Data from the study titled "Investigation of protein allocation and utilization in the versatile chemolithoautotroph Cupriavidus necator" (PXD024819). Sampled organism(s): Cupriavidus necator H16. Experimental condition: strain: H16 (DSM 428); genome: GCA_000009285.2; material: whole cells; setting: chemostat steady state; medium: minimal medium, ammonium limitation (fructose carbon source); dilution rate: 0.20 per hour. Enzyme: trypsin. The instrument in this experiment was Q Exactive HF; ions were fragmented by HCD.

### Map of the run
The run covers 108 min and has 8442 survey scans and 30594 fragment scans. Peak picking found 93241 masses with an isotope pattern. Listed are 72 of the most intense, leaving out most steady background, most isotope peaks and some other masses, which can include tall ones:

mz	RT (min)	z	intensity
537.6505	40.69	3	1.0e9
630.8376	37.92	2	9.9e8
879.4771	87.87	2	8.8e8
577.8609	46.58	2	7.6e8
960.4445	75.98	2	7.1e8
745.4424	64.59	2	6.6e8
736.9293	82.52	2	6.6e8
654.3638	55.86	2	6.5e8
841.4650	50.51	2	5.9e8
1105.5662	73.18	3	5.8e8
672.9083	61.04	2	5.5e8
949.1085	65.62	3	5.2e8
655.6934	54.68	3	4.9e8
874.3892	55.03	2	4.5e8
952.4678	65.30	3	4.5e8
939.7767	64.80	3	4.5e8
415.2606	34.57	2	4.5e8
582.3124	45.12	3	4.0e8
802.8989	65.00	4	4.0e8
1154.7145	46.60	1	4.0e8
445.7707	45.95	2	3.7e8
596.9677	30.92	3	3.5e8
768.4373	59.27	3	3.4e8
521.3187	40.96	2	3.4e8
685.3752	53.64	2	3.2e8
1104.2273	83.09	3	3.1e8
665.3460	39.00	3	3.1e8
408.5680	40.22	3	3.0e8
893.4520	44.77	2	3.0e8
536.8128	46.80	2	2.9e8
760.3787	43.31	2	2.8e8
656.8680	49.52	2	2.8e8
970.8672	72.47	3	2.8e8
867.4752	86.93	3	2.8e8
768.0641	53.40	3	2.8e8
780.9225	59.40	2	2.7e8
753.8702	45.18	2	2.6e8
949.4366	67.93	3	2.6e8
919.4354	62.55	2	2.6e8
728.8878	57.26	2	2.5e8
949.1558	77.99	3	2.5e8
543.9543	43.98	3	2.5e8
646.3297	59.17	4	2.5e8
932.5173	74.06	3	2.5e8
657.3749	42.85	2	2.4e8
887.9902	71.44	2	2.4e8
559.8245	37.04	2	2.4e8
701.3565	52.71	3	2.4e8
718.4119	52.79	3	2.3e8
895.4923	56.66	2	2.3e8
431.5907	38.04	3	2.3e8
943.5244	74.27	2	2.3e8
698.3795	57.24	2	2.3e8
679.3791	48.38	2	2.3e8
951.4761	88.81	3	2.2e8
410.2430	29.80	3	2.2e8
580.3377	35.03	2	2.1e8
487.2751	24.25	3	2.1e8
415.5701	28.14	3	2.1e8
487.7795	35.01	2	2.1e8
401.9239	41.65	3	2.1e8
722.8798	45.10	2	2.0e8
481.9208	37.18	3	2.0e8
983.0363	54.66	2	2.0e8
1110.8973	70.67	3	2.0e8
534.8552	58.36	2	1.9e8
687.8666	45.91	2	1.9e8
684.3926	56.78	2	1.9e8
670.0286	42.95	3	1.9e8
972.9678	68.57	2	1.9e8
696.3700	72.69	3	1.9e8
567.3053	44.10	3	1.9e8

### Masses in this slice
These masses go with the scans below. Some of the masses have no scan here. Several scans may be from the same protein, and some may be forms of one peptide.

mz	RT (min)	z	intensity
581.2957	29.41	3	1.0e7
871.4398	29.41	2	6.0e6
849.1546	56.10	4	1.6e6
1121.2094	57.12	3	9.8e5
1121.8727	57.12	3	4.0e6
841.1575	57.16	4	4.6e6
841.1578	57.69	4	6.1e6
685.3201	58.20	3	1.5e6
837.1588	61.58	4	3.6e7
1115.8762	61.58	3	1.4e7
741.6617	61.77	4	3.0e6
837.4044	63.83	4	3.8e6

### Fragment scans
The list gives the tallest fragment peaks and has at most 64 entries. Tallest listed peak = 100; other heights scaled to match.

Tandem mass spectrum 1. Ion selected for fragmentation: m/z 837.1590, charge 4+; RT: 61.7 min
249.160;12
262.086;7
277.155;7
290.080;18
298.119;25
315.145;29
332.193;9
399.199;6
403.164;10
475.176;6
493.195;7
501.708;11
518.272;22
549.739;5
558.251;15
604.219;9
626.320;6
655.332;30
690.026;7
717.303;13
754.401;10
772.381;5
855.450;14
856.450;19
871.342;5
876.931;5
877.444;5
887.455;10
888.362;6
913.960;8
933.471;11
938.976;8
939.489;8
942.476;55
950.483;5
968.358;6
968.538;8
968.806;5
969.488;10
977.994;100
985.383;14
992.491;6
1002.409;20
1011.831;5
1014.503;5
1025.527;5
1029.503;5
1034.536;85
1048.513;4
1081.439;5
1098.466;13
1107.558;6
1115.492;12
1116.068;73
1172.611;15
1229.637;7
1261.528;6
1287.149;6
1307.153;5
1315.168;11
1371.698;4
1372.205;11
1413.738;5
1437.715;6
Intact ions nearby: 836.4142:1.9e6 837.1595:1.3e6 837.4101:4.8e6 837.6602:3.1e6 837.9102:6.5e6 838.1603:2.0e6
What each peak is: 332.193 (y3 +QGK), 518.272 (y4 +W), 655.332 (y5 +H), 754.401 (y6 +V), 855.450 (y7 +T), 968.538 (y8 +L), 856.450 (y14(2+)), 913.960 (y15(2+) +D), 942.476 (y16(2+) +G), 977.994 (y17(2+) +A), 1034.536 (y18(2+) +I), 690.026 (y18(3+)), 1116.068 (y19(2+) +Y), 1172.611 (y20(2+) +L), 1229.637 (y21(2+) +N), 1315.168 (y23(2+) +GN), 1371.698 (y24(2+) +L), 315.145 (b2 +WQ), 475.176 (b3 +C(cam)), 604.219 (b4 +E), 717.303 (b5 +L), 888.362 (b7 +GN), 1002.409 (b8 +N), 1115.492 (b9 +L), 933.471 (y16-18(2+)), 969.488 (y17-17(2+)), 1025.527 (y18-18(2+)), 1107.558 (y19-17(2+)), 298.119 (b2-17), 871.342 (b7-17), 985.383 (b8-17), 1098.466 (b9-17), 1261.528 (b10-17), 249.160 (internal-LY-28), 262.086 (internal-C(cam)E-28), 277.155 (internal-LY), 290.080 (internal-C(cam)E), 399.199 (internal-LGNN), 403.164 (internal-C(cam)EL), 1372.205 (y24(2+) M+1)
Suggested sequence: WQC(cam)ELGNNLYIAGDMLRDEVLTVHWQGK
How sure: very strong, 99%

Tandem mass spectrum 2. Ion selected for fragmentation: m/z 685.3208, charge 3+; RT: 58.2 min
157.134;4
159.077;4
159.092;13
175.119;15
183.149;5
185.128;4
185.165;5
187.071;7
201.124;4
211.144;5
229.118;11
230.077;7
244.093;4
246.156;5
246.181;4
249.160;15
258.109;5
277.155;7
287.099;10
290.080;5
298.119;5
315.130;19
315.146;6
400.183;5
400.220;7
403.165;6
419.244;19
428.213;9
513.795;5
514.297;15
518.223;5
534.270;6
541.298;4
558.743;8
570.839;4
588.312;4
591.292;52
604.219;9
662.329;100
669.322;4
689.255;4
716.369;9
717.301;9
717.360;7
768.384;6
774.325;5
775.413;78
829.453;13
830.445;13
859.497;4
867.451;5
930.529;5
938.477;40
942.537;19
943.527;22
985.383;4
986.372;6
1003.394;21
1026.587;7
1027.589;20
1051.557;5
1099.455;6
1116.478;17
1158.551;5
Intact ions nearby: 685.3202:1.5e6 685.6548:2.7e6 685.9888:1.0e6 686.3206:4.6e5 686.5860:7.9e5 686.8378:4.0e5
Relative to scan 1, this peptide measures about 1291.67 Da lighter. The peaks in common include that scan's b2, b4 and b5.
What each peak is: 175.119 (y1 +R), 419.244 (y3 +ML), 534.270 (y4 +D), 591.292 (y5 +G), 662.329 (y6 +A), 775.413 (y7 +I), 938.477 (y8 +Y), 1051.557 (y9 +L), 315.146 (b2 +WQ), 604.219 (b4 +C(cam)E), 717.301 (b5 +L), 774.325 (b6 +G), 1003.394 (b8 +N(deam)N), 1116.478 (b9 +L), 717.360 (y13-17(2+)), 298.119 (b2-17), 985.383 (b8-18), 986.372 (b8-17), 1099.455 (b9-17), 157.134 (internal-IA-28), 185.128 (internal-IA), 230.077 (internal-N(deam)N), 244.093 (internal-AGD), 249.160 (internal-LY-28), 277.155 (internal-LY), 287.099 (internal-GN(deam)N), 290.080 (internal-C(cam)E), 400.183 (internal-LGN(deam)N), 403.165 (internal-C(cam)EL), 159.092 (imm. W)
Suggested sequence: WQC(cam)ELGN(deam)NLYIAGDMLR
How sure: weak, 60%
Runners-up: WQC(cam)ELGNN(deam)LYIAGDMLR [very weak, 35%]
Positional isomers that this scan does not fully resolve.

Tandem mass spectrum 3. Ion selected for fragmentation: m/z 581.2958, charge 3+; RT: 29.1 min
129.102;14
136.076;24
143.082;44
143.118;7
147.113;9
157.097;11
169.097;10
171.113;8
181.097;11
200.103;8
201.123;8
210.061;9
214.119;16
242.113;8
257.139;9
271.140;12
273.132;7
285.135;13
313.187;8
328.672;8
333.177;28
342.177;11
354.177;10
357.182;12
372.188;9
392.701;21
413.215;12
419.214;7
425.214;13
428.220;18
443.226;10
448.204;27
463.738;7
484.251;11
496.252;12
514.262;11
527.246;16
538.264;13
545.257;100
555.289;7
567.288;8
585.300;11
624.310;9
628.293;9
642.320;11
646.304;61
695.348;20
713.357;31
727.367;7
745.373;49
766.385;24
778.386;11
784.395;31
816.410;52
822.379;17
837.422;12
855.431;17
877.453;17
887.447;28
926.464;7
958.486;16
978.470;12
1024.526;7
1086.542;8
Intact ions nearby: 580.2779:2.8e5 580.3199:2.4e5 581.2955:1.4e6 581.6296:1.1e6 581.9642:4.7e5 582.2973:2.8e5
What each peak is: 147.113 (y1 +K), 333.177 (y3 +GE), 448.204 (y4 +N(deam)), 545.257 (y5 +P), 273.132 (y5(2+)), 646.304 (y6 +T), 745.373 (y7 +V), 816.410 (y8 +A), 887.447 (y9 +A), 958.486 (y10 +A), 1086.542 (y12 +GA), 143.082 (b2 +AA), 214.119 (b3 +A), 271.140 (b4 +G), 372.188 (b5 +T), 443.226 (b6 +A), 514.262 (b7 +A), 585.300 (b8 +A), 713.357 (b10 +AG), 784.395 (b11 +A), 855.431 (b12 +A), 926.464 (b13 +A), 129.102 (y1-18), 527.246 (y5-18), 628.293 (y6-18), 727.367 (y7-18), 354.177 (b5-18), 425.214 (b6-18), 496.252 (b7-18), 567.288 (b8-18), 695.348 (b10-18), 766.385 (b11-18), 837.422 (b12-18), 143.118 (internal-AV-28), 171.113 (internal-AV), 200.103 (internal-AAG), 201.123 (internal-VT), 313.187 (internal-AAAV)
Suggested sequence: AAAGTAAAAGAAAAVTPN(deam)GEK
How sure: very strong, 99%

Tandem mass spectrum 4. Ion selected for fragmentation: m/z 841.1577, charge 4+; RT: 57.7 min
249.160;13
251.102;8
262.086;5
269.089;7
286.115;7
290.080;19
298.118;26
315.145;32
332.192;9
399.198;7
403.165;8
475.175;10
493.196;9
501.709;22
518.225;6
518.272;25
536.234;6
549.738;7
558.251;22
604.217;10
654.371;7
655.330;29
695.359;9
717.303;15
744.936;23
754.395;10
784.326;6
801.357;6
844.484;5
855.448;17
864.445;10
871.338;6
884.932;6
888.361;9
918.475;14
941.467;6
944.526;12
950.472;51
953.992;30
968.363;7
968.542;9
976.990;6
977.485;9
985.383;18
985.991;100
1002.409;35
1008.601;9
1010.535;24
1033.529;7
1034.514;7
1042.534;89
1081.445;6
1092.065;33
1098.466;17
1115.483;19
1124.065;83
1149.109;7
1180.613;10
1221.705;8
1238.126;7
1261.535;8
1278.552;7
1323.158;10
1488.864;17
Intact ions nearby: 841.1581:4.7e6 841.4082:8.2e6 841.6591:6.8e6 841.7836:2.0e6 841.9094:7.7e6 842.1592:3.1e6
Relative to scan 1, the neutral mass is about 15.99 Da heavier. Recurring here: scan 1's b7, b8, b9, y3, y4, y5, y6 and y7. Shifted by that mass, divided by the ion's charge: scan 1's y14(2+) to 864.445, y16(2+) to 950.472, y17(2+) to 985.991, y18(2+) to 1042.534, y18(3+) to 695.359.
What each peak is: 332.192 (y3 +QGK), 518.272 (y4 +W), 655.330 (y5 +H), 754.395 (y6 +V), 855.448 (y7 +T), 864.445 (y14(2+)), 950.472 (y16(2+) +GD), 985.991 (y17(2+) +A), 1042.534 (y18(2+) +I), 695.359 (y18(3+)), 1124.065 (y19(2+) +Y), 1180.613 (y20(2+) +L), 1323.158 (y23(2+) +GNN), 315.145 (b2 +WQ), 475.175 (b3 +C(cam)), 604.217 (b4 +E), 717.303 (b5 +L), 888.361 (b7 +GN), 1002.409 (b8 +N), 1115.483 (b9 +L), 1278.552 (b10 +Y), 918.475 (y16-64(2+)), 941.467 (y16-18(2+)), 953.992 (y17-64(2+)), 976.990 (y17-18(2+)), 977.485 (y17-17(2+)), 1010.535 (y18-64(2+)), 1033.529 (y18-18(2+)), 1092.065 (y19-64(2+)), 298.118 (b2-17), 871.338 (b7-17), 985.383 (b8-17), 1098.466 (b9-17), 1261.535 (b10-17), 262.086 (internal-C(cam)E-28), 286.115 (internal-GNN), 290.080 (internal-C(cam)E), 399.198 (internal-LGNN), 403.165 (internal-C(cam)EL)
Suggested sequence: WQC(cam)ELGNNLYIAGDM(ox)LRDEVLTVHWQGK
How sure: very strong, 99%

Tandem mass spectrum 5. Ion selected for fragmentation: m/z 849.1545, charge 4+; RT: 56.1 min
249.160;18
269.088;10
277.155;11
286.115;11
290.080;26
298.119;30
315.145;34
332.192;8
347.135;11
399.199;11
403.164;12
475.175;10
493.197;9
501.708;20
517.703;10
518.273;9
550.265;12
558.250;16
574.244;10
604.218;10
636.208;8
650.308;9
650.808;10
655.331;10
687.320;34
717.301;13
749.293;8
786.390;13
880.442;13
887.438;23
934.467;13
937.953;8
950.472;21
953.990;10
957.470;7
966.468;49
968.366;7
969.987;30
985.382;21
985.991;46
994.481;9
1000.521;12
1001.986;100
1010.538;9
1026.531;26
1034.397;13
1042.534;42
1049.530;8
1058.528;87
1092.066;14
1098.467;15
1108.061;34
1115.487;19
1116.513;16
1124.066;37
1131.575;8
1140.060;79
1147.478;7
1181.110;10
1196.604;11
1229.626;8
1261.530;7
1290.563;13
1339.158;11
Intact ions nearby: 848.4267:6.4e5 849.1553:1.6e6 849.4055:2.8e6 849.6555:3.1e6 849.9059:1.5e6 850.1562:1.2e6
Relative to scan 4, the neutral mass is about 31.99 Da heavier. Shared peaks include that scan's b2, b3, b4, b5, b9 and y3. Moved by the same mass, divided by the ion's charge: scan 4's y4 to 550.265, y5 to 687.320, y6 to 786.390, y7 to 887.438, y14(2+) to 880.442.
What each peak is: 332.192 (y3 +QGK), 550.265 (y4 +W(diox)), 687.320 (y5 +H), 786.390 (y6 +V), 887.438 (y7 +T), 1000.521 (y8 +L), 880.442 (y14(2+)), 937.953 (y15(2+) +D), 966.468 (y16(2+) +G), 1001.986 (y17(2+) +A), 1058.528 (y18(2+) +I), 1140.060 (y19(2+) +Y), 1196.604 (y20(2+) +L), 1339.158 (y23(2+) +GNN), 315.145 (b2 +WQ), 475.175 (b3 +C(cam)), 604.218 (b4 +E), 717.301 (b5 +L), 1115.487 (b9), 934.467 (y16-64(2+)), 957.470 (y16-18(2+)), 969.987 (y17-64(2+)), 1026.531 (y18-64(2+)), 1049.530 (y18-18(2+)), 1108.061 (y19-64(2+)), 298.119 (b2-17), 985.382 (b8-17), 1098.467 (b9-17), 1261.530 (b10-17), 249.160 (internal-LY-28), 277.155 (internal-LY), 286.115 (internal-GNN), 290.080 (internal-C(cam)E), 347.135 (internal-W(diox)Q), 399.199 (internal-LGNN), 403.164 (internal-C(cam)EL)
Suggested sequence: WQC(cam)ELGNNLYIAGDM(ox)LRDEVLTVHW(diox)QGK
How sure: strong, 85%

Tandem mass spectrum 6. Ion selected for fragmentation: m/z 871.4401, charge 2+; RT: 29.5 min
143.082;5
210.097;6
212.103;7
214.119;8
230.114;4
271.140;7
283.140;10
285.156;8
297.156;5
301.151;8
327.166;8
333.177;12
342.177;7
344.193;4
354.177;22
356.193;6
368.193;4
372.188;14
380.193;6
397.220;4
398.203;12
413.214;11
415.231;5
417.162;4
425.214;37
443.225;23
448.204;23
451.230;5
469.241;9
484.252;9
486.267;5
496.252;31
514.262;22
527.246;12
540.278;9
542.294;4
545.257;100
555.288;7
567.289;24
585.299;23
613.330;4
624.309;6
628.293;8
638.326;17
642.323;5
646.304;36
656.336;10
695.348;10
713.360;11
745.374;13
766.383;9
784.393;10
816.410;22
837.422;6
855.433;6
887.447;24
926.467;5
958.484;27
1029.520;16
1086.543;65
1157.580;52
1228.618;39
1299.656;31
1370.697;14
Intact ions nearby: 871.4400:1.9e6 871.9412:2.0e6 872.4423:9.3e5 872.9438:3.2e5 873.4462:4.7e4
Same neutral mass as scan 3, in a different charge state and at about the same time. Shared peaks include that scan's y4, y5, y6, y7, y8, y9, y10 and y12.
What each peak is: 333.177 (y3 +GEK), 448.204 (y4 +N(deam)), 545.257 (y5 +P), 646.304 (y6 +T), 745.374 (y7 +V), 816.410 (y8 +A), 887.447 (y9 +A), 958.484 (y10 +A), 1029.520 (y11 +A), 1086.543 (y12 +G), 1157.580 (y13 +A), 1228.618 (y14 +A), 1299.656 (y15 +A), 1370.697 (y16 +A), 143.082 (b2 +AA), 214.119 (b3 +A), 271.140 (b4 +G), 372.188 (b5 +T), 443.225 (b6 +A), 514.262 (b7 +A), 585.299 (b8 +A), 656.336 (b9 +A), 713.360 (b10 +G), 784.393 (b11 +A), 855.433 (b12 +A), 926.467 (b13 +A), 527.246 (y5-18), 628.293 (y6-18), 354.177 (b5-18), 425.214 (b6-18), 496.252 (b7-18), 567.289 (b8-18), 638.326 (b9-18), 695.348 (b10-18), 766.383 (b11-18), 837.422 (b12-18), 344.193 (a5), 415.231 (a6), 486.267 (a7), 212.103 (internal-AGT-18), 230.114 (internal-AGT), 285.156 (internal-AAAA), 301.151 (internal-AAGT)
Suggested sequence: AAAGTAAAAGAAAAVTPN(deam)GEK
How sure: very strong, 98%

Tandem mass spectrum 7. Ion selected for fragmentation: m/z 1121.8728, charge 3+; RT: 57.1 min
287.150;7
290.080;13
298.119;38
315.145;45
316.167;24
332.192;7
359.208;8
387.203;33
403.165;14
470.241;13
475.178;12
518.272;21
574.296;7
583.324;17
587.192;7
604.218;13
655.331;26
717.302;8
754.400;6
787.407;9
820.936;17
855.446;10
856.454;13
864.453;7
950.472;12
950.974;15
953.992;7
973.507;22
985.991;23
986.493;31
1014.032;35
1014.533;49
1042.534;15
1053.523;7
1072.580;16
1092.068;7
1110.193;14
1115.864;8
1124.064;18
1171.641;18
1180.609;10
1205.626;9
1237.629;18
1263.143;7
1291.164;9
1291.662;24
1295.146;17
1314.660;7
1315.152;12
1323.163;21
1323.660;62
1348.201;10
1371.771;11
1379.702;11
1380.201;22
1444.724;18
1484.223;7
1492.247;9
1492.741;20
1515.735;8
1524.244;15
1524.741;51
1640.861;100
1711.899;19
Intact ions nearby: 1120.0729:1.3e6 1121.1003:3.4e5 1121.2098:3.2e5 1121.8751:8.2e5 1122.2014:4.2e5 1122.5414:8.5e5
What each peak is: 332.192 (y3 +QGK), 518.272 (y4 +W), 655.331 (y5 +H), 754.400 (y6 +V), 855.446 (y7 +T), 864.453 (y14(2+)), 950.472 (y16(2+) +GD), 985.991 (y17(2+) +A), 1042.534 (y18(2+) +I), 1124.064 (y19(2+) +Y), 1180.609 (y20(2+) +L), 1237.629 (y21(2+) +N), 1295.146 (y22(2+) +N(deam)), 1323.660 (y23(2+) +G), 1380.201 (y24(2+) +L), 1444.724 (y25(2+) +E), 1524.741 (y26(2+) +C(cam)), 315.145 (b2 +WQ), 475.178 (b3 +C(cam)), 604.218 (b4 +E), 717.302 (b5 +L), 953.992 (y17-64(2+)), 1092.068 (y19-64(2+)), 1205.626 (y21-64(2+)), 1263.143 (y22-64(2+)), 1291.662 (y23-64(2+)), 1314.660 (y23-18(2+)), 1315.152 (y23-17(2+)), 1348.201 (y24-64(2+)), 1492.741 (y26-64(2+)), 1515.735 (y26-18(2+)), 298.119 (b2-17), 587.192 (b4-17), 287.150 (a2), 1115.864 (parent-17(3+)), 290.080 (internal-C(cam)E), 403.165 (internal-C(cam)EL), 856.454 (y7 M+1), 950.974 (y16(2+) M+1), 986.493 (y17(2+) M+1)
Suggested sequence: WQC(cam)ELGN(deam)NLYIAGDM(ox)LRDEVLTVHWQGK selected as M+1
How sure: moderate, 80%
Runners-up: WQC(cam)ELGNN(deam)LYIAGDM(ox)LRDEVLTVHWQGK selected as M+1 [very weak, 5%]

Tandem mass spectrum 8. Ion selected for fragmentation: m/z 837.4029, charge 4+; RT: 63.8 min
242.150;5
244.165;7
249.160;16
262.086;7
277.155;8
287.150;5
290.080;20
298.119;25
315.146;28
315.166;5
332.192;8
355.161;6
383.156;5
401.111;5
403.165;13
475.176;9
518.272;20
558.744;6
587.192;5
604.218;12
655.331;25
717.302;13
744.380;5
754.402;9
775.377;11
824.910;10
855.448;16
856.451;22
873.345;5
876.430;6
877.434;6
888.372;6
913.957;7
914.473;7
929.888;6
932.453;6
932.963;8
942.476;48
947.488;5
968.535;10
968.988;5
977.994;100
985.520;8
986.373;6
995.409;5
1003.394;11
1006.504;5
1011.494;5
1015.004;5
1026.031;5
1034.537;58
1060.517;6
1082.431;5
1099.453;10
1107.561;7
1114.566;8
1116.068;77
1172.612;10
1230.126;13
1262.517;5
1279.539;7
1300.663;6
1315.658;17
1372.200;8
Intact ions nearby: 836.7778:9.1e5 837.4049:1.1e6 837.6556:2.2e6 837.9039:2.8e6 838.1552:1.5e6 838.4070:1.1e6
Compared with scan 1, the neutral mass is about 0.98 Da heavier. Shared peaks include scan 1's y8, y14(2+), y15(2+), y16(2+), y17(2+), y18(2+), y19(2+) and y20(2+). Shifted by that mass, divided by the ion's charge: that scan's b8 to 1003.394, y21(2+) to 1230.126, y23(2+) to 1315.658, y24(2+) to 1372.200.
What each peak is: 332.192 (y3 +QGK), 518.272 (y4 +W), 655.331 (y5 +H), 754.402 (y6 +V), 855.448 (y7 +T), 968.535 (y8 +L), 856.451 (y14(2+)), 913.957 (y15(2+) +D), 942.476 (y16(2+) +G), 977.994 (y17(2+) +A), 1034.537 (y18(2+) +I), 1116.068 (y19(2+) +Y), 744.380 (y19(3+)), 1172.612 (y20(2+) +L), 1230.126 (y21(2+) +N(deam)), 1315.658 (y23(2+) +GN), 877.434 (y23(3+)), 1372.200 (y24(2+) +L), 1011.494 (y26(3+) +C(cam)E), 315.146 (b2 +WQ), 475.176 (b3 +C(cam)), 604.218 (b4 +E), 717.302 (b5 +L), 888.372 (b7 +GN), 1003.394 (b8 +N(deam)), 1279.539 (b10 +LY), 315.166 (y3-17), 968.988 (y17-18(2+)), 1026.031 (y18-17(2+)), 1107.561 (y19-17(2+)), 298.119 (b2-17), 587.192 (b4-17), 986.373 (b8-17), 1099.453 (b9-17), 1262.517 (b10-17), 287.150 (a2), 242.150 (internal-IAG), 249.160 (internal-LY-28), 262.086 (internal-C(cam)E-28), 277.155 (internal-LY), 290.080 (internal-C(cam)E), 403.165 (internal-C(cam)EL)
Suggested sequence: WQC(cam)ELGNN(deam)LYIAGDMLRDEVLTVHWQGK
How sure: strong, 90%
Runners-up: WQC(cam)ELGN(deam)NLYIAGDMLRDEVLTVHWQGK [very weak, 10%]
Positional isomers that this scan does not fully resolve.

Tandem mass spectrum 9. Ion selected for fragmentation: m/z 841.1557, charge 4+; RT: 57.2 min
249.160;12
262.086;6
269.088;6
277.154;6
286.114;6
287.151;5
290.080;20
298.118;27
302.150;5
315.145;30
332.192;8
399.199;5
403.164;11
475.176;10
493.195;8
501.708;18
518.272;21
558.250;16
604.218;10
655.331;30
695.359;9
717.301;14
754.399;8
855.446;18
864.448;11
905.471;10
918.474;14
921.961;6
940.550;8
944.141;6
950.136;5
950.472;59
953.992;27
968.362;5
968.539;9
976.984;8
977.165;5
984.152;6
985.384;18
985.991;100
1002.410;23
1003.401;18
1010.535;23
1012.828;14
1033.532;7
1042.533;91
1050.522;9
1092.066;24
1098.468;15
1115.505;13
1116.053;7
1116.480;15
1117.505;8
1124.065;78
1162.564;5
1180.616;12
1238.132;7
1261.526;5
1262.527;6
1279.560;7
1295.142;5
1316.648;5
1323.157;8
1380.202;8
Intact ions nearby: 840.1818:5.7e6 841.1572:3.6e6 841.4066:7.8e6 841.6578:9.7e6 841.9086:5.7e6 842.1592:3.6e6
The same precursor as scan 4 and at about the same time. Recurring here: scan 4's y14(2+), y16(2+), y17(2+), y18(2+), y18(3+), y19(2+), y20(2+) and y23(2+).
What each peak is: 332.192 (y3 +QGK), 518.272 (y4 +W), 655.331 (y5 +H), 754.399 (y6 +V), 855.446 (y7 +T), 968.539 (y8 +L), 864.448 (y14(2+)), 921.961 (y15(2+) +D), 950.472 (y16(2+) +G), 985.991 (y17(2+) +A), 1042.533 (y18(2+) +I), 695.359 (y18(3+)), 1124.065 (y19(2+) +Y), 1180.616 (y20(2+) +L), 1323.157 (y23(2+) +GNN), 315.145 (b2 +WQ), 475.176 (b3 +C(cam)), 604.218 (b4 +E), 717.301 (b5 +L), 1002.410 (b8 +GNN), 918.474 (y16-64(2+)), 953.992 (y17-64(2+)), 976.984 (y17-18(2+)), 1010.535 (y18-64(2+)), 1033.532 (y18-18(2+)), 1092.066 (y19-64(2+)), 298.118 (b2-17), 985.384 (b8-17), 1098.468 (b9-17), 1261.526 (b10-17), 287.151 (a2), 249.160 (internal-LY-28), 262.086 (internal-C(cam)E-28), 277.154 (internal-LY), 286.114 (internal-GNN), 290.080 (internal-C(cam)E), 399.199 (internal-LGNN), 403.164 (internal-C(cam)EL), 1262.527 (b10-17 M+1)
Suggested sequence: WQC(cam)ELGNNLYIAGDM(ox)LRDEVLTVHWQGK
How sure: very strong, 99%

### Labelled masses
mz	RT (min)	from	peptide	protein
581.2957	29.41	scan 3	AAAGTAAAAGAAAAVTPN(deam)GEK	Hypothetical membrane associated protein (Q0K8F2)
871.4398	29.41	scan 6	AAAGTAAAAGAAAAVTPN(deam)GEK	Hypothetical membrane associated protein (Q0K8F2)
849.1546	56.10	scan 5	WQC(cam)ELGNNLYIAGDM(ox)LRDEVLTVHW(diox)QGK	Hypothetical membrane associated protein (Q0K8F2)
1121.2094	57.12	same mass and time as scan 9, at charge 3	WQC(cam)ELGNNLYIAGDM(ox)LRDEVLTVHWQGK	Hypothetical membrane associated protein (Q0K8F2)
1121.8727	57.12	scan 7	WQC(cam)ELGN(deam)NLYIAGDM(ox)LRDEVLTVHWQGK selected as M+1 (uncertain)	Hypothetical membrane associated protein (Q0K8F2)
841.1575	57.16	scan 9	WQC(cam)ELGNNLYIAGDM(ox)LRDEVLTVHWQGK	Hypothetical membrane associated protein (Q0K8F2)
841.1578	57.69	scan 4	WQC(cam)ELGNNLYIAGDM(ox)LRDEVLTVHWQGK	Hypothetical membrane associated protein (Q0K8F2)
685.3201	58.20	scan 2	WQC(cam)ELGN(deam)NLYIAGDMLR (site uncertain)	Hypothetical membrane associated protein (Q0K8F2)
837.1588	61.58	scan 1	WQC(cam)ELGNNLYIAGDMLRDEVLTVHWQGK	Hypothetical membrane associated protein (Q0K8F2)
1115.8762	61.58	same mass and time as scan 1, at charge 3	WQC(cam)ELGNNLYIAGDMLRDEVLTVHWQGK	Hypothetical membrane associated protein (Q0K8F2)
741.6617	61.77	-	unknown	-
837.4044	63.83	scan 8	WQC(cam)ELGNN(deam)LYIAGDMLRDEVLTVHWQGK (site uncertain)	Hypothetical membrane associated protein (Q0K8F2)

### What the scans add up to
- Scans 1, 2, 3, 4, 5, 6, 7, 8 and 9: 3 peptides of Hypothetical membrane associated protein (H16_A2637, Q0K8F2). These scans cover residues 41-89 of its 185 residues.